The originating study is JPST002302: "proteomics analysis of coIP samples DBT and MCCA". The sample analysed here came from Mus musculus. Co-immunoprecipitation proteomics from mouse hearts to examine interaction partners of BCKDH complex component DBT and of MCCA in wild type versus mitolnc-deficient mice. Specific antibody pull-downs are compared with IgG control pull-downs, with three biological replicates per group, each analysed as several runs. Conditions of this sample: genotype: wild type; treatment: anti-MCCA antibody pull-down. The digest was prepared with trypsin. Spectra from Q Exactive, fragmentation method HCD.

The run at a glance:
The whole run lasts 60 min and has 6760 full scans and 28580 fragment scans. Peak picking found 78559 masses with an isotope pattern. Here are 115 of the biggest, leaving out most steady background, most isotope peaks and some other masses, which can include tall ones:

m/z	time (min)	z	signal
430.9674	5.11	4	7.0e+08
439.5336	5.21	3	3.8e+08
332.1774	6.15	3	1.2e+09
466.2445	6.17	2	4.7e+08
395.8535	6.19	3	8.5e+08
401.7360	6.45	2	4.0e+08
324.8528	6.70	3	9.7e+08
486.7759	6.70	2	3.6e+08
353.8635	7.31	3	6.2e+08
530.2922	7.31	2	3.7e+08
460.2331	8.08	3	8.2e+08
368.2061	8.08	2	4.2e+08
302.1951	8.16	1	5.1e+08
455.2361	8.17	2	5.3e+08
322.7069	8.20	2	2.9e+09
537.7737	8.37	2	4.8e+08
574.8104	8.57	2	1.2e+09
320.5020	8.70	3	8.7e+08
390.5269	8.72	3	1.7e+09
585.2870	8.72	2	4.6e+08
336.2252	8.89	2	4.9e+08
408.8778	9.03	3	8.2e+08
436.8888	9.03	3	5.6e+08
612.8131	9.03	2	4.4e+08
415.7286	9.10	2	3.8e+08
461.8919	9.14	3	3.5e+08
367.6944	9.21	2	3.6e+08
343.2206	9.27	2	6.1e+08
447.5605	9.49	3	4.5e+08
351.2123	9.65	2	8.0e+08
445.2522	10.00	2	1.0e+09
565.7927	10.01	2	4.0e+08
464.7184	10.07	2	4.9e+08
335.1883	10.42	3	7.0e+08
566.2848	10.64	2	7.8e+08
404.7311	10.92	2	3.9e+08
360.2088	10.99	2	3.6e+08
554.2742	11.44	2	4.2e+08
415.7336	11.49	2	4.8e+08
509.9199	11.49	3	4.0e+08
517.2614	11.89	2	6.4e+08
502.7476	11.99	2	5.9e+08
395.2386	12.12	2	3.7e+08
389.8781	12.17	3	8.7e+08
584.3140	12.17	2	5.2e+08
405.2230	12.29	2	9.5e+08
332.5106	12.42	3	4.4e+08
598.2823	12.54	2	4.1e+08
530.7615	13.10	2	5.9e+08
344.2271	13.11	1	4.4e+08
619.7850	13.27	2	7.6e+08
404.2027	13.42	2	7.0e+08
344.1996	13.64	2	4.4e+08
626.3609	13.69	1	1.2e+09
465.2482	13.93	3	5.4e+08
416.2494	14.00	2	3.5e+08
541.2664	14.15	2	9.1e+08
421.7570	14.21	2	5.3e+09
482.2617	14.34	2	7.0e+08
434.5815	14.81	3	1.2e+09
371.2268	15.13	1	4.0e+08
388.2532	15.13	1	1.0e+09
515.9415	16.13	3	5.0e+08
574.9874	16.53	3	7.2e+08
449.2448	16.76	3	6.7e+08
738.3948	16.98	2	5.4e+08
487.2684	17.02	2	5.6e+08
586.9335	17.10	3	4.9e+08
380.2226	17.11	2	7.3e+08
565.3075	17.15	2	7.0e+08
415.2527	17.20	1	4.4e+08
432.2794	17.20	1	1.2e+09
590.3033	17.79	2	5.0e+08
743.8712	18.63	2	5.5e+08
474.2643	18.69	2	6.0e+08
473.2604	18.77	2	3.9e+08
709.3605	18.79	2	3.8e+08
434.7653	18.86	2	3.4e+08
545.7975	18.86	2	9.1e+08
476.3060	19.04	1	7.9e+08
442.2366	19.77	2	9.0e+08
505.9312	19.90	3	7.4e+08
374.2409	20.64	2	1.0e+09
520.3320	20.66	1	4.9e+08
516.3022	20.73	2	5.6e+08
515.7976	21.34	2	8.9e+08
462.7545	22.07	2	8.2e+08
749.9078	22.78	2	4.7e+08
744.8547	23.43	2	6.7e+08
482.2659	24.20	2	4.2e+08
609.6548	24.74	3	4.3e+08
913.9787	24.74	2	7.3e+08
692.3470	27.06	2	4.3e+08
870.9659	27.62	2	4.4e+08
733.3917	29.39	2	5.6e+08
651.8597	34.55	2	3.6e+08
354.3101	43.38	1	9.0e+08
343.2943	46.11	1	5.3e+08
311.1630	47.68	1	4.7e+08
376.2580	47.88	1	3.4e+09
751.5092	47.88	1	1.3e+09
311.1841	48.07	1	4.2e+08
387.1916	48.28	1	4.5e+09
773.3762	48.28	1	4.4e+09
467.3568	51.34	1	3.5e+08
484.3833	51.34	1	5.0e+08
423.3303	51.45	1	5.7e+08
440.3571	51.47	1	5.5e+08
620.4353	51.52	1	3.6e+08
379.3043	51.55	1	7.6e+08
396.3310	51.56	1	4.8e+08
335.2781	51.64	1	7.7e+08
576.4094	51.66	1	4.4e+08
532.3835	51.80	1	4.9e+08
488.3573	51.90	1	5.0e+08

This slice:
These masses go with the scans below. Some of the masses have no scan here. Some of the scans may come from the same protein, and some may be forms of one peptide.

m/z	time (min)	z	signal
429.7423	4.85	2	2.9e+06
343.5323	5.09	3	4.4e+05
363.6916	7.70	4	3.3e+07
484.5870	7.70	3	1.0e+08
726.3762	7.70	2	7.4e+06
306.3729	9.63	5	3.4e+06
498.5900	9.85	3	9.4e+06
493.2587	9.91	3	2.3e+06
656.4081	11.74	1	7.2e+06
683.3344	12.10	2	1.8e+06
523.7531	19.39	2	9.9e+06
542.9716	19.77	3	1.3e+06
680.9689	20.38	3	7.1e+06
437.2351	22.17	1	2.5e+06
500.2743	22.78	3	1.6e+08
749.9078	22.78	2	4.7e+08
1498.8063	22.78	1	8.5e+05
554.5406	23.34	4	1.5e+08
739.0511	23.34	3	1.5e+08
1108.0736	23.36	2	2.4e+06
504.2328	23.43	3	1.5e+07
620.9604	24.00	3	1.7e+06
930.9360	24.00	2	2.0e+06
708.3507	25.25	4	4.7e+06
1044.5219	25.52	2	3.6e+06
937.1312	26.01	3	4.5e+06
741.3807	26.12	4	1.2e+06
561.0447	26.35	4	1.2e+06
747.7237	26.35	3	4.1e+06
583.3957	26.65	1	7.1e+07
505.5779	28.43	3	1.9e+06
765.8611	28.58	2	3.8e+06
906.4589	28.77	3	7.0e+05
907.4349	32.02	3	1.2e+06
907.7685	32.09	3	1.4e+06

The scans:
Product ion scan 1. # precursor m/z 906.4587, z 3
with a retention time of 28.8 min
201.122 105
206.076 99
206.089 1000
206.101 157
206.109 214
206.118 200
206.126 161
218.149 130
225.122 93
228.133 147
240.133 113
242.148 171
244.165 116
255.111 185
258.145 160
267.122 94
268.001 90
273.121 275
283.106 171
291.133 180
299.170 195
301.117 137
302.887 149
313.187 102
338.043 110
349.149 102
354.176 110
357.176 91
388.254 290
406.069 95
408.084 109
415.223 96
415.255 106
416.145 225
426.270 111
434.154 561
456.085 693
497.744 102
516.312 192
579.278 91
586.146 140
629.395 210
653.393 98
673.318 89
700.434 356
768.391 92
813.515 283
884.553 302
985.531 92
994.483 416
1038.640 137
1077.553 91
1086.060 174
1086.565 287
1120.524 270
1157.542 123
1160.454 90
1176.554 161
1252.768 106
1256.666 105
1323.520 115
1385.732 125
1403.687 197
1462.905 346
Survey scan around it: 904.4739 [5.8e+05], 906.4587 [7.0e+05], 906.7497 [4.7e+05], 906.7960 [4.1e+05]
Ranked matches:
1. [Acetyl]-EFDISQQNSKIEDEQALALQLQK (35%)
Source protein: Myosin-6 (Myh6, Q02566), if the peptide is right
Peaks accounted for: 434.154 -> b3, 700.434 -> y6, 884.553 -> y8, 388.254 -> y3, 1086.565 -> y19(2+) M+1, 813.515 -> y7, 416.145 -> b3-H2O, 629.395 -> y5, 516.312 -> y4, 291.133 -> a2, 1086.060 -> y19(2+), 258.145 -> y2-NH3, 301.117 -> b2-H2O, 1385.732 -> y12, 426.270 -> internal-LALQ, 313.187 -> internal-QAL, 1077.553 -> y19-NH3(2+)

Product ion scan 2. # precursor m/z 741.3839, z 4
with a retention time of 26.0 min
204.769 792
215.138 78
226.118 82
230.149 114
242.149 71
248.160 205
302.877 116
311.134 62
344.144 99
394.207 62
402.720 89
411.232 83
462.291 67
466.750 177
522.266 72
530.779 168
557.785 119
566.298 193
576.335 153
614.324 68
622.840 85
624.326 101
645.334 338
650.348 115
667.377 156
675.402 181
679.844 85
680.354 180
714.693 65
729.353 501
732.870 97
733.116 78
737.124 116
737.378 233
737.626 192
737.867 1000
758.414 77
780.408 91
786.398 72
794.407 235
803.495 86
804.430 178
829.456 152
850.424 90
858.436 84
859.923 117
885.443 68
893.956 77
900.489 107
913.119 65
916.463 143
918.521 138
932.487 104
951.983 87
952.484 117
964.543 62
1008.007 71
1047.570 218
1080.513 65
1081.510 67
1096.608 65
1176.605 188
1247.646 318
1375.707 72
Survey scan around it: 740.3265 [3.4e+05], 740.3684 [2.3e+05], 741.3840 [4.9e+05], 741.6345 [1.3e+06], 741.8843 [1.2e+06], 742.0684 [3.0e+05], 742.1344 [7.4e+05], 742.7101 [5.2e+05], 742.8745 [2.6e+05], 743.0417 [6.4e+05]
Ranked matches:
1. [Delta:H(2)C(2)]-KALQEAHQQALDDLQAEEDKVNTLTK (90%)
Source protein: Myosin-6 (Myh6, Q02566) (or a close relative)
Peaks accounted for: 737.867 -> b13(2+), 729.353 -> b13-NH3(2+), 1247.646 -> y11, 794.407 -> b14(2+), 737.378 -> parent-NH3(4+) M+1, 1047.570 -> y9, 248.160 -> y2, 566.298 -> b10(2+), 737.626 -> parent-NH3(4+) M+2, 1176.605 -> y10, 675.402 -> y6, 680.354 -> b12(2+), 804.430 -> b7, 466.750 -> b8(2+), 530.779 -> b9(2+), 667.377 -> b6, 576.335 -> y5, 916.463 -> y16(2+), 918.521 -> y8, 557.785 -> b10-NH3(2+), 859.923 -> y15(2+), 952.484 -> y17(2+) M+1, 737.124 -> parent-NH3(4+), 650.348 -> b6-NH3, 230.149 -> y2-H2O, 932.487 -> b8, 624.326 -> y11(2+), 344.144 -> internal-LDD, 402.720 -> b7(2+), 951.983 -> y17(2+), 803.495 -> y7, 679.844 -> y12-NH3(2+), 622.840 -> b11(2+), 858.436 -> b15(2+), 215.138 -> internal-TL, 893.956 -> b16(2+), 522.266 -> b9-NH3(2+), 1375.707 -> y12, 242.149 -> internal-LQ, 614.324 -> b11-NH3(2+), 885.443 -> b16-NH3(2+), 462.291 -> y4, 913.119 -> y24(3+), 1080.513 -> b19(2+), 394.207 -> b7-NH3(2+)

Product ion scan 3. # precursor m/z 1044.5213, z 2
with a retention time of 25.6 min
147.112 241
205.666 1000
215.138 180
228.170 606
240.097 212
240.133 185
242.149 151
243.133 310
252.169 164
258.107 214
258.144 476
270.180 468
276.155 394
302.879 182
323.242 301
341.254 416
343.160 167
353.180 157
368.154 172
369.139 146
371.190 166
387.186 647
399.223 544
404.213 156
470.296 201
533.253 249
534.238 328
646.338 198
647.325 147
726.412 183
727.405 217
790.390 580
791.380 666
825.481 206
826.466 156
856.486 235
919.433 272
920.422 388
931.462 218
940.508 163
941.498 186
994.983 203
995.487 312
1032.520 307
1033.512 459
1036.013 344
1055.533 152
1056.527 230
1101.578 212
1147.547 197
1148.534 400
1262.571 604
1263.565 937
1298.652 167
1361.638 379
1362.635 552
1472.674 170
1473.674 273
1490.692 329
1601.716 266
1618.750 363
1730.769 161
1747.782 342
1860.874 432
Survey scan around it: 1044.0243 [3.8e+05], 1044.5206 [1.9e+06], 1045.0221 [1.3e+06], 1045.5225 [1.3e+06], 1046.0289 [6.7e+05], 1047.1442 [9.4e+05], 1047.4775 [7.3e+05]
Ranked matches:
1. VKLEQQ[Deamidated]VDDLEGSLEQEK (80%)
2. VKLEQ[Deamidated]QVDDLEGSLEQEK (10%)
The site of the modification is ambiguous.
Source protein: Myosin-6 (Myh6, Q02566) (or a close relative)
Peaks accounted for (first sequence): 1263.565 -> y11 M+1, 387.186 -> y3-NH3, 228.170 -> b2, 1262.571 -> y11, 790.390 -> y7, 1362.635 -> y12 M+1, 258.144 -> y2-H2O, 1860.874 -> y16, 341.254 -> b3, 276.155 -> y2, 1361.638 -> y12, 1618.750 -> y14, 1036.013 -> parent-NH3(2+), 1747.782 -> y15, 1490.692 -> y13, 995.487 -> y17(2+) M+1, 243.133 -> internal-LE, 1032.520 -> y9, 323.242 -> b3-H2O, 1473.674 -> y13-H2O M+1, 919.433 -> y8, 1601.716 -> y14-NH3, 533.253 -> y4, 147.112 -> y1, 1056.527 -> b9, 727.405 -> b6, 258.107 -> internal-EQ, 240.097 -> internal-EQ-H2O, 994.983 -> y17(2+), 470.296 -> b4, 646.338 -> y5, 1147.547 -> y10, 941.498 -> b8, 215.138 -> internal-LE-CO, 1472.674 -> y13-H2O, 1298.652 -> b11, 371.190 -> internal-LEQ, 1730.769 -> y15-NH3, 353.180 -> internal-LEQ-H2O, 404.213 -> y3, 826.466 -> b7

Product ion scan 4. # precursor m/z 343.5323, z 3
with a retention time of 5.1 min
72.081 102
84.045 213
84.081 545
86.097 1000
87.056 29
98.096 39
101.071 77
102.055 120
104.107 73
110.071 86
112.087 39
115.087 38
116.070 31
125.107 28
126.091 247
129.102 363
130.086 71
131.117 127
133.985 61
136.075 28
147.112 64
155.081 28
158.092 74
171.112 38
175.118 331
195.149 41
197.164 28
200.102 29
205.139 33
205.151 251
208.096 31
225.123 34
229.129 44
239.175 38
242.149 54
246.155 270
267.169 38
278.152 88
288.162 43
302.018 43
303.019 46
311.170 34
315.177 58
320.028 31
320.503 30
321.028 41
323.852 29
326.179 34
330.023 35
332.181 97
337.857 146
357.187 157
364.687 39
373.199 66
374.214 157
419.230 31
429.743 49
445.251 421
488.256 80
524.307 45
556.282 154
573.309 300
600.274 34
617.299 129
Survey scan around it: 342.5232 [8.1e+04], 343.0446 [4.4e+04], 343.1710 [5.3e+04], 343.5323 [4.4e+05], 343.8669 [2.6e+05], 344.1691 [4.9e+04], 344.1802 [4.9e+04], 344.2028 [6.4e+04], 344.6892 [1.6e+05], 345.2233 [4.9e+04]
Ranked matches:
1. [Acetyl]-KLKENQAR (75%)
2. K[Acetyl]LKENQAR (10%)
The site of the modification is ambiguous.
Source protein: Myosin-6 (Myh6, Q02566)
Peaks accounted for (first sequence): 86.097 -> L/I immonium, 84.081 -> K-NH3 immonium, 175.118 -> y1, 246.155 -> y2, 84.045 -> E-H2O immonium, 357.187 -> y3-NH3, 374.214 -> y3, 337.857 -> parent-NH3(3+), 617.299 -> y5, 102.055 -> E immonium, 488.256 -> y4, 101.071 -> Q immonium, 158.092 -> y1-NH3, 373.199 -> y6(2+), 429.743 -> y7(2+), 524.307 -> b4-NH3, 229.129 -> y2-NH3, 112.087 -> R-NH3 immonium, 364.687 -> y6-NH3(2+), 267.169 -> b2-NH3, 171.112 -> b1, 600.274 -> y5-NH3, 419.230 -> b7-NH3(2+), 87.056 -> N immonium

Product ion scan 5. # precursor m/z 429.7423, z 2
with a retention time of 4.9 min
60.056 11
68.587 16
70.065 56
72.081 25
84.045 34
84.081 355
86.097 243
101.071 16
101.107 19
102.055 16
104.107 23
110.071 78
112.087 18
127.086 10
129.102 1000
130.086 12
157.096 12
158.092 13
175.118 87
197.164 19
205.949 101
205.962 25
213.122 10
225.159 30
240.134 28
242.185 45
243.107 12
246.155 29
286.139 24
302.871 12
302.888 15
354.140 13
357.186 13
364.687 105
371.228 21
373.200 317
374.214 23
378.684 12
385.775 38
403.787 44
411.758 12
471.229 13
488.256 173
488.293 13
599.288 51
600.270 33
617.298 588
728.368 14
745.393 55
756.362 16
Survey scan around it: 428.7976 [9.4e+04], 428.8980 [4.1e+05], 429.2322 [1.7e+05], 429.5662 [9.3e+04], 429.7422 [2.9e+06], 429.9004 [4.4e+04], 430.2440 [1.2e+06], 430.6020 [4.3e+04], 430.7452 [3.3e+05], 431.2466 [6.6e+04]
Ranked matches:
1. LKENQAR (99%)
Source protein: Myosin-6 (Myh6, Q02566)
Peaks accounted for: 617.298 -> y5, 84.081 -> K-NH3 immonium, 373.200 -> y6(2+), 86.097 -> L/I immonium, 488.256 -> y4, 364.687 -> y6-NH3(2+), 175.118 -> y1, 745.393 -> y6, 599.288 -> y5-H2O, 242.185 -> b2, 84.045 -> E-H2O immonium, 600.270 -> y5-NH3, 225.159 -> b2-NH3, 246.155 -> y2, 374.214 -> y3, 371.228 -> b3, 101.107 -> K immonium, 112.087 -> R-NH3 immonium, 101.071 -> Q immonium, 102.055 -> E immonium, 728.368 -> y6-NH3, 357.186 -> y3-NH3, 158.092 -> y1-NH3, 471.229 -> y4-NH3, 243.107 -> internal-NQ

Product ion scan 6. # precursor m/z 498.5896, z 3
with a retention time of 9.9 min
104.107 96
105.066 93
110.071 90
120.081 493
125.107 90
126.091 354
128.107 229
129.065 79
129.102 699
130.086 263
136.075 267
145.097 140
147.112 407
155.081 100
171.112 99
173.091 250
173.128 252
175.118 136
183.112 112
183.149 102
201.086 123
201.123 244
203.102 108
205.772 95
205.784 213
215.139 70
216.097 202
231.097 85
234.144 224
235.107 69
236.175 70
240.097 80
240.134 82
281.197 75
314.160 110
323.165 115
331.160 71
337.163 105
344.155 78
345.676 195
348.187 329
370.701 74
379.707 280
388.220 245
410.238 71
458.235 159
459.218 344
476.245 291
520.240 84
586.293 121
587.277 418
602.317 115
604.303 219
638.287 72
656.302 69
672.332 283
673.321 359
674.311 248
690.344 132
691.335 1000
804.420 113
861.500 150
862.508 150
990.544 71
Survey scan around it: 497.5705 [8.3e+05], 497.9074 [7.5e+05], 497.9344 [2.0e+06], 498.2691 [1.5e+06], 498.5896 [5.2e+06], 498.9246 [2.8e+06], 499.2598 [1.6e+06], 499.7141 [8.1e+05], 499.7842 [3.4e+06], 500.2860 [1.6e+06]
Ranked matches:
1. [Acetyl]-KKEFDISQQNSK (85%)
Source protein: Myosin-6 (Myh6, Q02566)
Peaks accounted for: 691.335 -> y6, 129.102 -> y1-H2O, 120.081 -> F immonium, 587.277 -> y5-NH3, 147.112 -> y1, 673.321 -> b5-NH3, 459.218 -> y4-NH3, 348.187 -> y3, 476.245 -> y4, 672.332 -> b5-H2O, 130.086 -> y1-NH3, 173.128 -> internal-IS-CO, 674.311 -> y6-NH3, 201.123 -> internal-IS, 234.144 -> y2, 604.303 -> y5, 216.097 -> internal-SQ, 345.676 -> b5(2+), 458.235 -> y4-H2O, 690.344 -> b5, 586.293 -> y5-H2O, 804.420 -> y7, 183.112 -> internal-IS-H2O, 337.163 -> b5-NH3(2+), 171.112 -> b1, 520.240 -> internal-KEFD, 344.155 -> internal-SQQ, 281.197 -> b2-H2O, 410.238 -> b3-H2O, 331.160 -> y3-NH3

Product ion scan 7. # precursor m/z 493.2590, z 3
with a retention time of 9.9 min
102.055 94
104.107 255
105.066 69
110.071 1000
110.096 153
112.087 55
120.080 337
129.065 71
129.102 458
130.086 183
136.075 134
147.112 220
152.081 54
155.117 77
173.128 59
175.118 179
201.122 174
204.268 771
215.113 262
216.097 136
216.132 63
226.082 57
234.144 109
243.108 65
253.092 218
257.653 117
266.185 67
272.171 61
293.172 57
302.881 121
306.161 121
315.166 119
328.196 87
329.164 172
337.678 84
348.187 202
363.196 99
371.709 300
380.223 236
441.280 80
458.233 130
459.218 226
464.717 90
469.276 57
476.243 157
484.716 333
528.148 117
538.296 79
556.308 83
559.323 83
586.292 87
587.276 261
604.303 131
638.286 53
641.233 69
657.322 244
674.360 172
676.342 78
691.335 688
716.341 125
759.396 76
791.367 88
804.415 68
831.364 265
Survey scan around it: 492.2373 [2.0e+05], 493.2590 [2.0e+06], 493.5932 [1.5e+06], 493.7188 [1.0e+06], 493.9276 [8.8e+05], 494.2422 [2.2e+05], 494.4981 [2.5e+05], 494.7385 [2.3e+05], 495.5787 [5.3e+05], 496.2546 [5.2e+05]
Compared with scan 6, the neutral mass is about 15.99 Da lighter. Recurring here: scan 6's y1, y2, y3, y4, y5, y6 and y7. Moved by the same mass, divided by the ion's charge: that scan's b1 to 155.117, b5(2+) to 337.678.
Ranked matches:
1. [Delta:H(2)C(2)]-KKEFDISQQNSK (85%)
Source protein: Myosin-6 (Myh6, Q02566)
Peaks accounted for: 691.335 -> y6, 129.102 -> y1-H2O, 120.080 -> F immonium, 587.276 -> y5-NH3, 657.322 -> b5-NH3, 459.218 -> y4-NH3, 147.112 -> y1, 348.187 -> y3, 130.086 -> y1-NH3, 329.164 -> b5-NH3(2+), 476.243 -> y4, 604.303 -> y5, 458.233 -> y4-H2O, 234.144 -> y2, 102.055 -> E immonium, 586.292 -> y5-H2O, 337.678 -> b5(2+), 559.323 -> b4, 155.117 -> b1, 804.415 -> y7, 266.185 -> b2-NH3, 216.132 -> y2-H2O

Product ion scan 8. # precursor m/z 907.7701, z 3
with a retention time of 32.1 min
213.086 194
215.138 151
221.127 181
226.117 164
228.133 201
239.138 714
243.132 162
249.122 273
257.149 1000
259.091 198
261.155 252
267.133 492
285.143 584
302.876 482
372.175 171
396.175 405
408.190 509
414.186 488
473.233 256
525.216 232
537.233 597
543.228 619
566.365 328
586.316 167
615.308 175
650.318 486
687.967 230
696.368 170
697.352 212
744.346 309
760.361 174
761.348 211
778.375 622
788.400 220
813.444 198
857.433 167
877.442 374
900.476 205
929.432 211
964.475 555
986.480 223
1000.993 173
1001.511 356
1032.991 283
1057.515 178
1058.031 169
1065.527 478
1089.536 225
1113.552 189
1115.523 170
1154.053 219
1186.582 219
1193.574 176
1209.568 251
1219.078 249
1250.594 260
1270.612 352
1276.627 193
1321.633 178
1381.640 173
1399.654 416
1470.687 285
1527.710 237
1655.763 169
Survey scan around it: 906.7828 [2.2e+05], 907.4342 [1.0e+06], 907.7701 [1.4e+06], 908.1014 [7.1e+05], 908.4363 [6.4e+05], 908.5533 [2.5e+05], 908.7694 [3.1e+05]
Ranked matches: not identified

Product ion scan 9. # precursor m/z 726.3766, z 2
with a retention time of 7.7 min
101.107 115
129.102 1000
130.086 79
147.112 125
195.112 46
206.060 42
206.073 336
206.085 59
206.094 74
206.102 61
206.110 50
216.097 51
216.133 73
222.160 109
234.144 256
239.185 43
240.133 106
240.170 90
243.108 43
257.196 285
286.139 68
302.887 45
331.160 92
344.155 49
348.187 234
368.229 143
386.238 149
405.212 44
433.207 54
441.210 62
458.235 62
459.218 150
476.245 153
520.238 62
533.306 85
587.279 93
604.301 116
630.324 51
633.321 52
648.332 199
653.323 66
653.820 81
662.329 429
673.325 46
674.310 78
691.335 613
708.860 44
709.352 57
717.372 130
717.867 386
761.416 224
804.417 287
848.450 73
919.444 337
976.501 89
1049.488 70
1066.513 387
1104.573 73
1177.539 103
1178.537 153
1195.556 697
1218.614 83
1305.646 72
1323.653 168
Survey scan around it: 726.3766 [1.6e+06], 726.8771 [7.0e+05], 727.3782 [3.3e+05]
Compared with scan 7, the neutral mass is about 26.02 Da lighter. Shared peaks include scan 7's y1, y2, y3, y4, y5, y6 and y7. Shifted by that mass: that scan's b4 to 533.306.
Ranked matches:
1. KKEFDISQQNSK (99%)
Source protein: Myosin-6 (Myh6, Q02566)
Peaks accounted for: 129.102 -> y1-H2O, 1195.556 -> y10, 691.335 -> y6, 662.329 -> y11(2+), 1066.513 -> y9, 717.867 -> parent-NH3(2+), 919.444 -> y8, 804.417 -> y7, 257.196 -> b2, 234.144 -> y2, 348.187 -> y3, 761.416 -> b6, 648.332 -> b5, 1323.653 -> y11, 476.245 -> y4, 1178.537 -> y10-NH3, 459.218 -> y4-NH3, 386.238 -> b3, 368.229 -> b3-H2O, 717.372 -> parent-H2O(2+), 147.112 -> y1, 604.301 -> y5, 101.107 -> a1, 1177.539 -> y10-H2O, 587.279 -> y5-NH3, 331.160 -> y3-NH3, 240.170 -> b2-NH3, 976.501 -> b8, 533.306 -> b4, 1218.614 -> b10, 653.820 -> y11-NH3(2+), 130.086 -> y1-NH3, 674.310 -> y6-NH3, 848.450 -> b7, 1104.573 -> b9, 216.133 -> y2-H2O, 1305.646 -> b11, 1049.488 -> y9-NH3, 653.323 -> b11(2+), 458.235 -> y4-H2O, 520.238 -> internal-KEFD, 216.097 -> internal-SQ, 630.324 -> b5-H2O, 344.155 -> internal-SQQ, 673.325 -> y6-H2O, 405.212 -> internal-KEF, 243.108 -> internal-QN, 239.185 -> b2-H2O

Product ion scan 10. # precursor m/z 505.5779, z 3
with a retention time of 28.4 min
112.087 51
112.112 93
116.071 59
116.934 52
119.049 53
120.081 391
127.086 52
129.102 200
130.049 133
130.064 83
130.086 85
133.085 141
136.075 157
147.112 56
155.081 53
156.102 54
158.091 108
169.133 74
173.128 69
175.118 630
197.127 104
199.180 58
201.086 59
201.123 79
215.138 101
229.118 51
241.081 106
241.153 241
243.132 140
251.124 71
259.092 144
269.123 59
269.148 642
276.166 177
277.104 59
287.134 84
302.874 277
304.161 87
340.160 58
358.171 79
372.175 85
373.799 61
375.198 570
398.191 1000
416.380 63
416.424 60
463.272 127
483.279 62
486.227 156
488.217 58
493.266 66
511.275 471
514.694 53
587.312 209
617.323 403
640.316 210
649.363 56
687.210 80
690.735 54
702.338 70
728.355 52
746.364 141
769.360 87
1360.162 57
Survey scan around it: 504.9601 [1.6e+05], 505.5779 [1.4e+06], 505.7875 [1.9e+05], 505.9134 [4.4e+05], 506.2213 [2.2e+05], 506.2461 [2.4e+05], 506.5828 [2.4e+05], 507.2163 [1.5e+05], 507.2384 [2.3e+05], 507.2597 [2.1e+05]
Ranked matches:
1. [Delta:H(2)C(2)]-IEELEEEIEAER (45%)
2. [Delta:H(2)C(2)]-IEELEEELEAER (45%)
Leucine and isoleucine cannot be told apart here.
Source protein: Myosin-6 (Myh6, Q02566) (or a close relative)
Peaks accounted for (first sequence): 398.191 -> b3, 269.148 -> b2, 175.118 -> y1, 375.198 -> y3, 511.275 -> b4, 617.323 -> y5, 241.153 -> a2, 640.316 -> b5, 486.227 -> y4-H2O, 259.092 -> internal-EE, 746.364 -> y6, 243.132 -> internal-EL, 158.091 -> y1-NH3, 241.081 -> internal-EE-H2O, 215.138 -> internal-EL-CO, 112.112 -> a1, 769.360 -> b6, 304.161 -> y2, 372.175 -> internal-EEL, 287.134 -> y2-NH3, 358.171 -> y3-NH3, 493.266 -> b4-H2O, 483.279 -> a4, 201.086 -> internal-EA, 728.355 -> y6-H2O, 112.087 -> R-NH3 immonium

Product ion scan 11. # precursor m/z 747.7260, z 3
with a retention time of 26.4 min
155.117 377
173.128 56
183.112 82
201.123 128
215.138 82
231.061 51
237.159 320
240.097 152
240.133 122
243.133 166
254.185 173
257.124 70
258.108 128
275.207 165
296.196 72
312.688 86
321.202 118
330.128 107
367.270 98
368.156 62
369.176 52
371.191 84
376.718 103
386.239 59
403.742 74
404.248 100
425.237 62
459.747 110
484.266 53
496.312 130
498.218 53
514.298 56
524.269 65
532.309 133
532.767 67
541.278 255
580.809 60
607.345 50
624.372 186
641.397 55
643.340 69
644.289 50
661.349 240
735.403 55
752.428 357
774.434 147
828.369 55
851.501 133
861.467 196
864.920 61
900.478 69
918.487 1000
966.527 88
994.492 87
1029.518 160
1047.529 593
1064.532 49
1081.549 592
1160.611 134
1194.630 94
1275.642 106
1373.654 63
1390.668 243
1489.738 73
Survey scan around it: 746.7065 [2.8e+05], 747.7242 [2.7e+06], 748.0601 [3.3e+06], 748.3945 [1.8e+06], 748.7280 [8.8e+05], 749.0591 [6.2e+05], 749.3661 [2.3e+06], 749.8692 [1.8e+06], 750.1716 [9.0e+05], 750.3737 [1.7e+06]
Ranked matches:
1. [Delta:H(2)C(2)]-VKLEQQVDDLEGSLEQEKK (90%)
Source protein: Myosin-6 (Myh6, Q02566) (or a close relative)
Peaks accounted for: 918.487 -> y8, 1047.529 -> y9, 1081.549 -> b9, 752.428 -> b6, 237.159 -> b2-NH3, 541.278 -> b9(2+), 1390.668 -> y12, 661.349 -> y5, 861.467 -> y7, 624.372 -> b5, 254.185 -> b2, 243.133 -> internal-LE, 275.207 -> y2, 1029.518 -> y9-H2O, 240.097 -> internal-EQ-H2O, 774.434 -> y6, 1160.611 -> y10, 532.309 -> y4, 851.501 -> b7, 496.312 -> b4, 201.123 -> internal-SL, 258.108 -> internal-EQ, 459.747 -> y8(2+), 330.128 -> internal-VDD, 1275.642 -> y11, 376.718 -> b6(2+), 404.248 -> y3, 367.270 -> b3, 1194.630 -> b10, 966.527 -> b8, 994.492 -> y17(2+), 312.688 -> b5(2+), 371.191 -> internal-LEQ, 215.138 -> internal-LE-CO, 183.112 -> internal-SL-H2O, 1489.738 -> y13, 257.124 -> internal-QQ, 900.478 -> y8-H2O, 643.340 -> y5-H2O, 532.767 -> b9-NH3(2+), 524.269 -> y9(2+), 864.920 -> y15-NH3(2+), 580.809 -> y10(2+), 386.239 -> y3-H2O, 514.298 -> y4-H2O, 173.128 -> internal-SL-CO, 735.403 -> b6-NH3, 231.061 -> internal-DD, 607.345 -> b5-NH3, 1064.532 -> b9-NH3

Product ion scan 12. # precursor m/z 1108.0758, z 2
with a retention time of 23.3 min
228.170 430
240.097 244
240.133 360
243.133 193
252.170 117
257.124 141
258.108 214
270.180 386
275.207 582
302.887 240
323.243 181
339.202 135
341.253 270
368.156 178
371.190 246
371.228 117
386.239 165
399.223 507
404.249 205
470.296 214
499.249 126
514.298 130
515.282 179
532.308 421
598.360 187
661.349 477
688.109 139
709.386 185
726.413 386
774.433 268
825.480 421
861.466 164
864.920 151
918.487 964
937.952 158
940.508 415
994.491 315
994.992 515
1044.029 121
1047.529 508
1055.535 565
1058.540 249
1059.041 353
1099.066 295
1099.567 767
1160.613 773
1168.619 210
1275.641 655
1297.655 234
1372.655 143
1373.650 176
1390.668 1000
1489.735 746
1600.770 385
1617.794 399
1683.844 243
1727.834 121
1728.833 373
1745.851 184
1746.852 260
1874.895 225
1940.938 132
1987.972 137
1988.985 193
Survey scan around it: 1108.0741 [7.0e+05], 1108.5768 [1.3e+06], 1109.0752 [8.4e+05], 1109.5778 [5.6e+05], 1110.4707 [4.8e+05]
Compared with scan 11, the neutral mass is about 26.02 Da lighter. The peaks in common include that scan's y7, y8, y9, y10, y11, y12, y13 and y17(2+). Shifted by that mass: scan 11's b2 to 228.170, b3 to 341.253, b4 to 470.296, b5 to 598.360, b6 to 726.413.
Ranked matches:
1. VKLEQQVDDLEGSLEQEKK (99%)
Source protein: Myosin-6 (Myh6, Q02566) (or a close relative)
Peaks accounted for: 1390.668 -> y12, 918.487 -> y8, 1160.613 -> y10, 1099.567 -> parent-NH3(2+), 1489.735 -> y13, 1275.641 -> y11, 275.207 -> y2, 1055.535 -> b9, 994.992 -> y17(2+) M+1, 1047.529 -> y9, 661.349 -> y5, 228.170 -> b2, 825.480 -> b7, 532.308 -> y4, 940.508 -> b8, 1617.794 -> y14, 726.413 -> b6, 1600.770 -> y14-NH3, 1728.833 -> y15-NH3, 1059.041 -> y18(2+) M+1, 994.491 -> y17(2+), 1099.066 -> parent-H2O(2+), 341.253 -> b3, 774.433 -> y6, 1746.852 -> y15 M+1, 1058.540 -> y18(2+), 371.190 -> internal-LEQ, 240.097 -> internal-EQ-H2O, 1683.844 -> b15, 1297.655 -> b11, 1874.895 -> y16, 258.108 -> internal-EQ, 470.296 -> b4, 1168.619 -> b10, 404.249 -> y3, 1988.985 -> y17 M+1, 243.133 -> internal-LE, 598.360 -> b5, 709.386 -> b6-NH3, 1745.851 -> y15, 323.243 -> b3-H2O, 515.282 -> y4-NH3, 1373.650 -> y12-NH3, 386.239 -> y3-H2O, 861.466 -> y7, 937.952 -> y16(2+), 864.920 -> y15-NH3(2+), 1372.655 -> y12-H2O, 257.124 -> internal-QQ, 1987.972 -> y17, 1940.938 -> b17, 514.298 -> y4-H2O, 499.249 -> internal-LEQQ, 1727.834 -> y15-H2O, 371.228 -> internal-KLE

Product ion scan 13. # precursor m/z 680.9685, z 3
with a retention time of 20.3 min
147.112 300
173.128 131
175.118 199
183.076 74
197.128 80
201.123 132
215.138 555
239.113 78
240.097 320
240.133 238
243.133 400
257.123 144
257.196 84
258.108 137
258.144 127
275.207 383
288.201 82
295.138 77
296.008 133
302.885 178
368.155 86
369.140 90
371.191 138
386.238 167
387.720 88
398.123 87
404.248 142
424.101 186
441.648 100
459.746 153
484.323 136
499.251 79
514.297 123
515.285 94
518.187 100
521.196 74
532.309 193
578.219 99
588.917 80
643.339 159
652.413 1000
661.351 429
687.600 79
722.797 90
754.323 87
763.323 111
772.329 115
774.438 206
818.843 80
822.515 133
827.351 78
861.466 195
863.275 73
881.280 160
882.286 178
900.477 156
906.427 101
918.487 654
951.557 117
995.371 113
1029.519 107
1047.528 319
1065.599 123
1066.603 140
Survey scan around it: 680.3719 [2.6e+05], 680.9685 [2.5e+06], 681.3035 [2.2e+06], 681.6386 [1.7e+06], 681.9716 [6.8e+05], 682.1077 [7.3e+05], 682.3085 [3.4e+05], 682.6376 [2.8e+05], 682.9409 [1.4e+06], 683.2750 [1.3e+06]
Ranked matches: no confident match

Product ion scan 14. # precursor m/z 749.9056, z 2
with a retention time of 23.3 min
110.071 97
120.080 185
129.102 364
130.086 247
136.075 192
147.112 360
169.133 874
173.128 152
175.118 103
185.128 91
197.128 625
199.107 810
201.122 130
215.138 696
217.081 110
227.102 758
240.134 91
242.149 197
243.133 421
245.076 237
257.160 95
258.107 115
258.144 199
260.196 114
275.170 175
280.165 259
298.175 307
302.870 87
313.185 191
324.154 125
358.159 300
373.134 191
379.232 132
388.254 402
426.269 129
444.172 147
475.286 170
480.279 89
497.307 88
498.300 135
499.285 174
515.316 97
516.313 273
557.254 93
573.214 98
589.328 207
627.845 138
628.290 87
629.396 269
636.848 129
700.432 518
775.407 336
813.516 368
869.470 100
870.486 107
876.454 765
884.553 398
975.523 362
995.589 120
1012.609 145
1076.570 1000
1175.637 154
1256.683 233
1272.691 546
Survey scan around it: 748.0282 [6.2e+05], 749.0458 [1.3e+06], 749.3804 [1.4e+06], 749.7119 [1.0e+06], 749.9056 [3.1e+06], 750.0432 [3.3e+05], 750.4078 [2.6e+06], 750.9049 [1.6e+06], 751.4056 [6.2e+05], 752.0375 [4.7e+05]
Ranked matches:
1. IEDEQALALQLQK (99%)
Source protein: Myosin-6 (Myh6, Q02566)
Peaks accounted for: 215.138 -> a2, 700.432 -> y6, 243.133 -> b2, 388.254 -> y3, 884.553 -> y8, 813.516 -> y7, 129.102 -> y1-H2O, 147.112 -> y1, 358.159 -> b3, 516.313 -> y4, 629.396 -> y5, 130.086 -> y1-NH3, 1256.683 -> y11, 258.144 -> y2-NH3, 373.134 -> internal-DEQ, 313.185 -> internal-QAL, 275.170 -> y2, 499.285 -> y4-NH3, 444.172 -> internal-DEQA, 1012.609 -> y9, 498.300 -> y9-NH3(2+), 426.269 -> internal-LALQ, 995.589 -> y9-NH3, 257.160 -> y2-H2O

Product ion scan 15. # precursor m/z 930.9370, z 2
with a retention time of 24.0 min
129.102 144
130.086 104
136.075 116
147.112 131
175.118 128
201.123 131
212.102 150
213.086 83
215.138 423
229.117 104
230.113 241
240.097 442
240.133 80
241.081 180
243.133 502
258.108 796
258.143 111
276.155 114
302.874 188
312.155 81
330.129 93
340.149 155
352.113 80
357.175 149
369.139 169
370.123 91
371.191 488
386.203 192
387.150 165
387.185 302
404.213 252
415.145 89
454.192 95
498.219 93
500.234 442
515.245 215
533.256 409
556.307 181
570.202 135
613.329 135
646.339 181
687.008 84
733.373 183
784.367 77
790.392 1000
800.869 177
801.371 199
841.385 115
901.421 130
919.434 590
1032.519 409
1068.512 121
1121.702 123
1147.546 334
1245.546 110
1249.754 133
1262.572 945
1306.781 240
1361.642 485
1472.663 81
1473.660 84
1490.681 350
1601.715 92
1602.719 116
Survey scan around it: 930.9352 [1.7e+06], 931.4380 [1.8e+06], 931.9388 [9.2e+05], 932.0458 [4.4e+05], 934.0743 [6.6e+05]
Ranked matches:
1. LEQQ[Deamidated]VDDLEGSLEQEK (99%)
Source protein: Myosin-6 (Myh6, Q02566) (or a close relative)
Peaks accounted for: 790.392 -> y7, 1262.572 -> y11, 258.108 -> internal-EQ, 919.434 -> y8, 243.133 -> b2, 371.191 -> b3, 1361.642 -> y12, 240.097 -> internal-EQ-H2O, 500.234 -> b4, 215.138 -> a2, 1032.519 -> y9, 533.256 -> y4, 1490.681 -> y13, 1147.546 -> y10, 387.185 -> y3-NH3, 404.213 -> y3, 230.113 -> internal-EQ-CO, 515.245 -> y4-H2O, 801.371 -> y14-H2O(2+) M+1, 386.203 -> y3-H2O, 733.373 -> y6, 646.339 -> y5, 800.869 -> y14-H2O(2+), 369.139 -> internal-EQQ[Deamidated]-H2O, 387.150 -> internal-EQQ[Deamidated], 357.175 -> internal-QQ[Deamidated]V, 129.102 -> y1-H2O, 147.112 -> y1, 201.123 -> internal-SL, 901.421 -> y8-H2O, 1602.719 -> y14-NH3 M+1, 276.155 -> y2, 258.143 -> y2-H2O, 1245.546 -> y11-NH3, 229.117 -> internal-Q[Deamidated]V, 130.086 -> y1-NH3, 330.129 -> internal-VDD, 1601.715 -> y14-NH3, 1473.660 -> y13-NH3, 1472.663 -> y13-H2O

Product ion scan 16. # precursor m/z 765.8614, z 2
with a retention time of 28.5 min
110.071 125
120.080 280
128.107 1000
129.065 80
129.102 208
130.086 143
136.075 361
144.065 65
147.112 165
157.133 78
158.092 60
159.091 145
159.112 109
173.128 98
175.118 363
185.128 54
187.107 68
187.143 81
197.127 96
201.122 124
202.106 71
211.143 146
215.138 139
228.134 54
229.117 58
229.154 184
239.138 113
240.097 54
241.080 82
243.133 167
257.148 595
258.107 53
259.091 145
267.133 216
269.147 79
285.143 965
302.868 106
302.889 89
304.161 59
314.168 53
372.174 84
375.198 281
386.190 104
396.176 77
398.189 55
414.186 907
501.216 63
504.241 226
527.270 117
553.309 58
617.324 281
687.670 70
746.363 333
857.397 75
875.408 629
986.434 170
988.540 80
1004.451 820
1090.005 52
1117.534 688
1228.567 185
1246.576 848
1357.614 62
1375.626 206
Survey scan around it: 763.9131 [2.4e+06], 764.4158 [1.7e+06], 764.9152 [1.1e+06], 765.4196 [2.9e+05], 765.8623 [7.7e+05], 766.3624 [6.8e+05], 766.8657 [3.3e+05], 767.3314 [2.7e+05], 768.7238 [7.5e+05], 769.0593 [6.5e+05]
Ranked matches:
1. [Acetyl]-IEELEEEIEAER (40%)
2. [Acetyl]-IEELEEELEAER (40%)
Leucine and isoleucine cannot be told apart here.
Source protein: Myosin-6 (Myh6, Q02566) (or a close relative), if the peptide is right
Peaks accounted for (first sequence): 128.107 -> a1, 285.143 -> b2, 414.186 -> b3, 1246.576 -> y10, 1004.451 -> y8, 1117.534 -> y9, 875.408 -> y7, 257.148 -> a2, 175.118 -> y1, 746.363 -> y6, 617.324 -> y5, 375.198 -> y3, 504.241 -> y4, 267.133 -> b2-H2O, 1375.626 -> y11, 1228.567 -> y10-H2O, 986.434 -> y8-H2O, 243.133 -> internal-EL, 259.091 -> internal-EE, 215.138 -> internal-EL-CO, 527.270 -> b4, 386.190 -> a3, 372.174 -> internal-EEL, 241.080 -> internal-EE-H2O, 396.176 -> b3-H2O, 857.397 -> y7-H2O, 501.216 -> internal-EELE, 1357.614 -> y11-H2O, 158.092 -> y1-NH3, 304.161 -> y2, 314.168 -> internal-IEA

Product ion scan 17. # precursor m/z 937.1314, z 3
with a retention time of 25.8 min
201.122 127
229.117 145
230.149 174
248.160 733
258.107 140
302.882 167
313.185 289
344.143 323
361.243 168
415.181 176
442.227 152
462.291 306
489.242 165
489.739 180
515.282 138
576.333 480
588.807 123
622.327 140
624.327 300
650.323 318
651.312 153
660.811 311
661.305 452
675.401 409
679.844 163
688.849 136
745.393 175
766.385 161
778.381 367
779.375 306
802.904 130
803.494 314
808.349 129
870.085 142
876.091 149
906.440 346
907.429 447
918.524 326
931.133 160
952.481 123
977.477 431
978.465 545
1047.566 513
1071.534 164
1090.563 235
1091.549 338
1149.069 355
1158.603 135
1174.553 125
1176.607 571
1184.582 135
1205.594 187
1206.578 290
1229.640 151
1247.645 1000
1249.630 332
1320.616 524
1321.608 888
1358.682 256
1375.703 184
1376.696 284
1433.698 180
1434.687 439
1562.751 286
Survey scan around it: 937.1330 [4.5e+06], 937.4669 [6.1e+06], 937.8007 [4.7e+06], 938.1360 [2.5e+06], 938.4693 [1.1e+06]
Compared with scan 2, the neutral mass is about 153.13 Da lighter. Shared peaks include that scan's y5, y6, y7, y8, y9, y10, y11 and y11(2+).
Ranked matches:
1. ALQEAHQQALDDLQ[Deamidated]AEEDKVNTLTK (98%)
Source protein: Myosin-6 (Myh6, Q02566) (or a close relative)
Peaks accounted for: 1247.645 -> y11, 248.160 -> y2, 1176.607 -> y10, 1320.616 -> b12, 1047.566 -> y9, 576.333 -> y5, 977.477 -> b9, 675.401 -> y6, 778.381 -> b7, 1149.069 -> y20(2+), 906.440 -> b8, 918.524 -> y8, 344.143 -> internal-LDD, 650.323 -> b6, 803.494 -> y7, 660.811 -> b12(2+), 462.291 -> y4, 624.327 -> y11(2+), 313.185 -> b3, 1562.751 -> b14, 1376.696 -> y12, 1358.682 -> y12-H2O, 1090.563 -> b10, 1205.594 -> b11, 489.739 -> b9(2+) M+1, 1433.698 -> b13, 415.181 -> internal-ALDD, 745.393 -> y13(2+), 230.149 -> y2-H2O, 361.243 -> y3, 489.242 -> b9(2+), 1071.534 -> y19-H2O(2+), 679.844 -> y12-H2O(2+), 931.133 -> parent-H2O(3+), 442.227 -> b4, 1229.640 -> y11-H2O, 229.117 -> internal-LD, 258.107 -> internal-QE, 622.327 -> a6, 515.282 -> y9-H2O(2+), 688.849 -> y12(2+), 1158.603 -> y10-H2O, 1184.582 -> y21(2+), 802.904 -> y14(2+), 201.122 -> internal-LD-CO, 1174.553 -> b21(2+), 588.807 -> y10(2+), 952.481 -> y17(2+)

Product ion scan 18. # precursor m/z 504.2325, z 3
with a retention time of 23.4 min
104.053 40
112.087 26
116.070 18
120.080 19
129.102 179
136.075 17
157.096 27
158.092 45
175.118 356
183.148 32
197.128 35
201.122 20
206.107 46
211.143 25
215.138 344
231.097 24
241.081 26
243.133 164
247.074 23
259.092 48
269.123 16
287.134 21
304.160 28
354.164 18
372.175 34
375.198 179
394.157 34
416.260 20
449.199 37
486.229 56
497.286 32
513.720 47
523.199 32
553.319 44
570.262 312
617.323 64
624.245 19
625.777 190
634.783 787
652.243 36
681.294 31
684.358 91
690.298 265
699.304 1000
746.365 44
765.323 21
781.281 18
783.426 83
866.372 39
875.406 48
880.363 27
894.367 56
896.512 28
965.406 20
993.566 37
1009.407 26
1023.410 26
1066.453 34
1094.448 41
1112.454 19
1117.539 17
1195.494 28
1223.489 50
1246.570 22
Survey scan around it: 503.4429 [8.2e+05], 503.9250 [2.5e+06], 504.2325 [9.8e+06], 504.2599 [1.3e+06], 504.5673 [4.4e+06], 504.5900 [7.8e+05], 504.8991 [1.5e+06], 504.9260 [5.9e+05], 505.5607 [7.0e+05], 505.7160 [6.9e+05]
Ranked matches:
1. IEELEEEIEAER, carrying a sodium ion in place of a proton (+21.982 Da) at an undetermined site (45%)
2. IEELEEELEAER with a sodium ion in place of a proton (+21.982 Da) (unlocalised) (45%)
Leucine and isoleucine cannot be told apart here.
Source protein: Myosin-6 (Myh6, Q02566) (or a close relative)
Peaks accounted for (first sequence): 699.304 -> y11(2+), 634.783 -> y10(2+), 175.118 -> y1, 215.138 -> a2, 570.262 -> y9(2+), 690.298 -> y11-H2O(2+), 625.777 -> y10-H2O(2+), 375.198 -> y3, 243.133 -> b2, 617.323 -> y5, 894.367 -> b7, 486.229 -> y4-H2O, 259.092 -> internal-EE, 875.406 -> y7, 513.720 -> y8(2+), 158.092 -> y1-NH3, 746.365 -> y6, 866.372 -> a7, 394.157 -> internal-ELE[Cation:Na], 372.175 -> b3, 523.199 -> internal-EELE[Cation:Na], 304.160 -> y2, 1009.407 -> y8-NH3, 112.087 -> R-NH3 immonium, 241.081 -> internal-EE-H2O, 231.097 -> internal-EE-CO, 287.134 -> y2-NH3, 765.323 -> b6, 354.164 -> b3-H2O

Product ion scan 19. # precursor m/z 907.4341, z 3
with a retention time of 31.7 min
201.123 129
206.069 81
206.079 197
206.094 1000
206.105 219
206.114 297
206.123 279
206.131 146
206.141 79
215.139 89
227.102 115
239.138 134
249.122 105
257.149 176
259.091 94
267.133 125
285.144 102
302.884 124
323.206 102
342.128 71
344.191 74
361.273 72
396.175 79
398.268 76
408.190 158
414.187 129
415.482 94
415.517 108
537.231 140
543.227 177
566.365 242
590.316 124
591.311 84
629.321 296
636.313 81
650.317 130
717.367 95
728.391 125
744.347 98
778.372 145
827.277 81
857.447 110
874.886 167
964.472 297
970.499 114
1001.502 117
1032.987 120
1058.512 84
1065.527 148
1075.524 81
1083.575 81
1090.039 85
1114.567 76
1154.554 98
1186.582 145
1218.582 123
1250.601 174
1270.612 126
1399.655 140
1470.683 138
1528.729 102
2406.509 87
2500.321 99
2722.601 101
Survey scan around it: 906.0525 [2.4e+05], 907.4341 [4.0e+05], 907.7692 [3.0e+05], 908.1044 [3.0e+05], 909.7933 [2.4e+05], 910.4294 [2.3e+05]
Ranked matches:
1. [Acetyl]-ELEEISERLEEAGGATSVQIEM[Oxidation]NK (85%)
Source protein: Myosin-6 (Myh6, Q02566) (or a close relative)
Peaks accounted for: 964.472 -> y8, 543.227 -> b4, 257.149 -> a2, 1250.601 -> y12, 408.190 -> y3, 1065.527 -> y9, 778.372 -> y6, 1186.582 -> y22-CH4SO(2+), 537.231 -> y4, 1399.655 -> b11, 1470.683 -> b12, 650.317 -> y5, 414.187 -> b3, 1270.612 -> b10, 267.133 -> b2-H2O, 1218.582 -> y22(2+), 1032.987 -> y19(2+), 285.144 -> b2, 396.175 -> b3-H2O, 344.191 -> y3-CH4SO

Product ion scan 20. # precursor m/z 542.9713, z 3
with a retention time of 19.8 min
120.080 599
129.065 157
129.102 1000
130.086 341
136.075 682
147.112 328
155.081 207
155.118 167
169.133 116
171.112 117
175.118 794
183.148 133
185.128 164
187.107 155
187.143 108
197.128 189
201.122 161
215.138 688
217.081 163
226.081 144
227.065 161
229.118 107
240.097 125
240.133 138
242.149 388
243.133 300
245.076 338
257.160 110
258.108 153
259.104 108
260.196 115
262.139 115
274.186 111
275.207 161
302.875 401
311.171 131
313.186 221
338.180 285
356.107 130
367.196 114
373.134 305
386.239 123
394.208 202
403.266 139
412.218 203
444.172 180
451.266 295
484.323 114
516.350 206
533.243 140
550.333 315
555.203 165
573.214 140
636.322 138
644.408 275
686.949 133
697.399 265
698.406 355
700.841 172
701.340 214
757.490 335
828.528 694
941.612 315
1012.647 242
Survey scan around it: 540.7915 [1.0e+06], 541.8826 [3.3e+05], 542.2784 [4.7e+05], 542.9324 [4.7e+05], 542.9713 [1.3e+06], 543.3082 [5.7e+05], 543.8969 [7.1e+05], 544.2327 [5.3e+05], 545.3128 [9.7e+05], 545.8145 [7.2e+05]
Compared with scan 14, this peptide measures about 128.10 Da heavier. The peaks in common include that scan's b2 and y1. Shifted by that mass: that scan's y2 to 403.266 (y3 here), y3 to 516.350 (y4 here), y4 to 644.408 (y5 here), y5 to 757.490 (y6 here), y6 to 828.528 (y7 here).
Ranked matches:
1. IEDEQALALQLQKK (99%)
Source protein: Myosin-6 (Myh6, Q02566)
Peaks accounted for: 129.102 -> y1-H2O, 828.528 -> y7, 215.138 -> a2, 130.086 -> y1-NH3, 757.490 -> y6, 147.112 -> y1, 941.612 -> y8, 373.134 -> internal-DEQ, 243.133 -> b2, 644.408 -> y5, 1012.647 -> y9, 313.186 -> internal-QAL, 516.350 -> y4, 444.172 -> internal-DEQA, 275.207 -> y2, 403.266 -> y3, 386.239 -> y3-NH3

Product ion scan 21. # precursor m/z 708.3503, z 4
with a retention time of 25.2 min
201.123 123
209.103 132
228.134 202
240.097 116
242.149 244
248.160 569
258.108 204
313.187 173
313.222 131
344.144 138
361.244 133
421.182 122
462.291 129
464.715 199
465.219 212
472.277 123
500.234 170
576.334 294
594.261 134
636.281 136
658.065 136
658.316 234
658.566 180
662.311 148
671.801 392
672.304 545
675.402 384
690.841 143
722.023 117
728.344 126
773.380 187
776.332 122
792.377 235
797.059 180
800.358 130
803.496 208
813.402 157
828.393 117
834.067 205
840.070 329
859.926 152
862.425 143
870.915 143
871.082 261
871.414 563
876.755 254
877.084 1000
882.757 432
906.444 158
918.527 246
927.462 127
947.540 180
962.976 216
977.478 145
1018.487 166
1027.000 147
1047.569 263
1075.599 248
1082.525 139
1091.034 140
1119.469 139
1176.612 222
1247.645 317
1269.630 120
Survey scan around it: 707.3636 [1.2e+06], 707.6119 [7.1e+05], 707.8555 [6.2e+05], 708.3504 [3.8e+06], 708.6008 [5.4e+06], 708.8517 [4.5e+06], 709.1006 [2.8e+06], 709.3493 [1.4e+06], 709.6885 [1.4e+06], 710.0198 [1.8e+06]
Against scan 17, the neutral mass is about 21.00 Da heavier. Shared peaks include that scan's y4, y5, y6, y7, y8, y9, y10 and y11. Moved by the same mass, divided by the ion's charge: that scan's y14(2+) to 813.402, y17(2+) to 962.976.
Ranked matches:
1. ALQEAHQQALDDLQAEEDKVNTLTK, carrying a sodium ion in place of a proton (+21.982 Da) at an undetermined site (90%)
Source protein: Myosin-6 (Myh6, Q02566) (or a close relative)
Peaks accounted for: 248.160 -> y2, 672.304 -> b12(2+) M+1, 882.757 -> y23(3+), 671.801 -> b12(2+), 675.402 -> y6, 840.070 -> y22(3+), 1247.645 -> y11, 576.334 -> y5, 1047.569 -> y9, 918.527 -> y8, 242.149 -> internal-LQ, 792.377 -> b14(2+), 1176.612 -> y10, 962.976 -> y17(2+), 465.219 -> internal-AHQQ, 803.496 -> y7, 258.108 -> internal-QE, 773.380 -> y20(3+), 797.059 -> y21(3+), 313.187 -> b3, 1018.487 -> y18-NH3(2+), 906.444 -> b8, 813.402 -> y14(2+), 1027.000 -> y18(2+), 977.478 -> b9, 870.915 -> y15(2+), 1091.034 -> y19(2+), 1082.525 -> y19-NH3(2+), 361.244 -> y3, 209.103 -> internal-AH, 462.291 -> y4, 927.462 -> y16(2+), 728.344 -> b13(2+), 240.097 -> internal-QE-H2O

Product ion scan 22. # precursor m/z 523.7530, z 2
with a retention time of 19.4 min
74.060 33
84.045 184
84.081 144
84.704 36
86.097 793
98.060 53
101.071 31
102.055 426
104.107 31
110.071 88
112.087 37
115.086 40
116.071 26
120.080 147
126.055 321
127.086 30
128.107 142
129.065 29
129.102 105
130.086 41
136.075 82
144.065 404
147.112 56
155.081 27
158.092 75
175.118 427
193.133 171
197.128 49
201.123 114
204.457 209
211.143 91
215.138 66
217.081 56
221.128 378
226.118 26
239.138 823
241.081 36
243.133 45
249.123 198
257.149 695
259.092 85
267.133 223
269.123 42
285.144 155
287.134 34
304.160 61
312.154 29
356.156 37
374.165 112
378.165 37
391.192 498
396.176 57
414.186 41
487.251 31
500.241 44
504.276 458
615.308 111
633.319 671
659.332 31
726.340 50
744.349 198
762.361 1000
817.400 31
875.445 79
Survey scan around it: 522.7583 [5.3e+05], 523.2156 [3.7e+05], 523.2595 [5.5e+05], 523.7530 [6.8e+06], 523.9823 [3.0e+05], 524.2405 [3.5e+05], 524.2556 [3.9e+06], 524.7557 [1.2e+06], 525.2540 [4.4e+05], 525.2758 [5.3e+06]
Ranked matches:
1. [Acetyl]-ELEEISER (45%)
2. [Acetyl]-ELEELSER (45%)
Leucine and isoleucine cannot be told apart here.
Source protein: Myosin-6 (Myh6, Q02566) (or a close relative)
Peaks accounted for (first sequence): 762.361 -> y6, 86.097 -> L/I immonium, 257.149 -> a2, 633.319 -> y5, 391.192 -> y3, 504.276 -> y4, 175.118 -> y1, 102.055 -> E immonium, 144.065 -> a1, 267.133 -> b2-H2O, 744.349 -> y6-H2O, 84.045 -> E-H2O immonium, 285.144 -> b2, 201.123 -> internal-IS, 374.165 -> y3-NH3, 615.308 -> y5-H2O, 259.092 -> internal-EE, 875.445 -> y7, 158.092 -> y1-NH3, 215.138 -> internal-LE-CO, 304.160 -> y2, 396.176 -> b3-H2O, 217.081 -> internal-SE, 243.133 -> internal-LE, 414.186 -> b3, 112.087 -> R-NH3 immonium, 241.081 -> internal-EE-H2O, 287.134 -> y2-NH3, 487.251 -> y4-NH3

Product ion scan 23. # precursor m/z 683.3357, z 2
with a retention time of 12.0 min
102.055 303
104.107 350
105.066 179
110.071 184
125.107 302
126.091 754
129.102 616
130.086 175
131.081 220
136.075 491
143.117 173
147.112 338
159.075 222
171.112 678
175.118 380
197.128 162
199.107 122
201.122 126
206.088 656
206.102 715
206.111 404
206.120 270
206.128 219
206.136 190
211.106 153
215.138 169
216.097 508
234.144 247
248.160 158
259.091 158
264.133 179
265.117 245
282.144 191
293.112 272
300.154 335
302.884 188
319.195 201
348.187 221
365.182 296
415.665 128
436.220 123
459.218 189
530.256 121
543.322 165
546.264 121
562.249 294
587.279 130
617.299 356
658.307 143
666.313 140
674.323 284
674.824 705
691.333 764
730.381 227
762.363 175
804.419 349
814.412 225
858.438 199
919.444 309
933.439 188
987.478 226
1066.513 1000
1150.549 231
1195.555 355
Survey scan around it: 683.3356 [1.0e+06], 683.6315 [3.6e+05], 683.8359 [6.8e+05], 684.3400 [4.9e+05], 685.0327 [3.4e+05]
Relative to scan 6, this peptide measures about 128.09 Da lighter. Shared peaks include scan 6's b1, y1, y2, y3, y6 and y7. Shifted by that mass: scan 6's b5 to 562.249 (b4 here).
Ranked matches:
1. [Acetyl]-KEFDISQQNSK (90%)
Source protein: Myosin-6 (Myh6, Q02566)
Peaks accounted for: 1066.513 -> y9, 691.333 -> y6, 674.824 -> parent-NH3(2+), 171.112 -> b1, 129.102 -> y1-H2O, 1195.555 -> y10, 804.419 -> y7, 147.112 -> y1, 300.154 -> b2, 919.444 -> y8, 102.055 -> E immonium, 562.249 -> b4, 674.323 -> parent-H2O(2+), 234.144 -> y2, 348.187 -> y3, 282.144 -> b2-H2O, 459.218 -> y4-NH3, 762.363 -> b6, 130.086 -> y1-NH3, 143.117 -> a1, 658.307 -> b5-NH3, 587.279 -> y5-NH3

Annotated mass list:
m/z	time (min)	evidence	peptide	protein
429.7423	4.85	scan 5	LKENQAR	Myh6
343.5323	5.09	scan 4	[Acetyl]-KLKENQAR (site uncertain)	Myh6
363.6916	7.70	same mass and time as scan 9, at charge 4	KKEFDISQQNSK	Myh6
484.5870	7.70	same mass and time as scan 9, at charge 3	KKEFDISQQNSK	Myh6
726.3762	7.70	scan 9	KKEFDISQQNSK	Myh6
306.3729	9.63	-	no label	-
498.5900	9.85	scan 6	[Acetyl]-KKEFDISQQNSK	Myh6
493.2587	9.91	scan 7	[Delta:H(2)C(2)]-KKEFDISQQNSK	Myh6
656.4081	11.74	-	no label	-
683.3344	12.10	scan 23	[Acetyl]-KEFDISQQNSK	Myh6
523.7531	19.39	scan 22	[Acetyl]-ELEEISER (I or L uncertain)	Myh6 (or a close relative)
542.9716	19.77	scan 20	IEDEQALALQLQKK	Myh6
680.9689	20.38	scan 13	no label	-
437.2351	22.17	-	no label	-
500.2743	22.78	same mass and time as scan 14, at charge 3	IEDEQALALQLQK	Myh6
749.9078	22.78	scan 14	IEDEQALALQLQK	Myh6
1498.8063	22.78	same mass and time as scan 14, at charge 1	IEDEQALALQLQK	Myh6
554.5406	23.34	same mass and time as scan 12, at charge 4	VKLEQQVDDLEGSLEQEKK	Myh6 (or a close relative)
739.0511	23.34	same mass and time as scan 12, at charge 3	VKLEQQVDDLEGSLEQEKK	Myh6 (or a close relative)
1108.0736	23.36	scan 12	VKLEQQVDDLEGSLEQEKK	Myh6 (or a close relative)
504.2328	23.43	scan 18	IEELEEEIEAER plus a sodium ion in place of a proton (+21.982 Da), site not determined (I or L uncertain)	Myh6 (or a close relative)
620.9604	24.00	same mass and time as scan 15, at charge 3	LEQQ[Deamidated]VDDLEGSLEQEK	Myh6 (or a close relative)
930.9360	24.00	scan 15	LEQQ[Deamidated]VDDLEGSLEQEK	Myh6 (or a close relative)
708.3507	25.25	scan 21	ALQEAHQQALDDLQAEEDKVNTLTK plus a sodium ion in place of a proton (+21.982 Da), site not determined	Myh6 (or a close relative)
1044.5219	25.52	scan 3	VKLEQQ[Deamidated]VDDLEGSLEQEK (site uncertain)	Myh6 (or a close relative)
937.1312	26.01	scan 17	ALQEAHQQALDDLQ[Deamidated]AEEDKVNTLTK	Myh6 (or a close relative)
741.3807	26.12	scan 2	[Delta:H(2)C(2)]-KALQEAHQQALDDLQAEEDKVNTLTK	Myh6 (or a close relative)
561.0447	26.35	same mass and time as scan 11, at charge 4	[Delta:H(2)C(2)]-VKLEQQVDDLEGSLEQEKK	Myh6 (or a close relative)
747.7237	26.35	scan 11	[Delta:H(2)C(2)]-VKLEQQVDDLEGSLEQEKK	Myh6 (or a close relative)
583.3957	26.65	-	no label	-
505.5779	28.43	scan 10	[Delta:H(2)C(2)]-IEELEEEIEAER (I or L uncertain)	Myh6 (or a close relative)
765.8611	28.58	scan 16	[Acetyl]-IEELEEEIEAER (only a guess)	Myh6 (or a close relative), if the peptide is right
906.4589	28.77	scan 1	[Acetyl]-EFDISQQNSKIEDEQALALQLQK (only a guess)	Myh6, if the peptide is right
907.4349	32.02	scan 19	[Acetyl]-ELEEISERLEEAGGATSVQIEM[Oxidation]NK	Myh6 (or a close relative)
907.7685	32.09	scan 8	no label	-

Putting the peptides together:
- Scans 2, 3, 4, 5, 6, 7, 9, 10, 11, 12, 14, 15, 17, 18, 19, 20, 21, 22 and 23: 14 peptides of Myosin-6 (Myh6, Q02566). These scans cover residues 999-1024, 1027-1045, 1084-1128 and 1144-1167 of its 1938 residues. 8 of the peptides could also come from a close relative. Scans 1 and 16 may belong here too.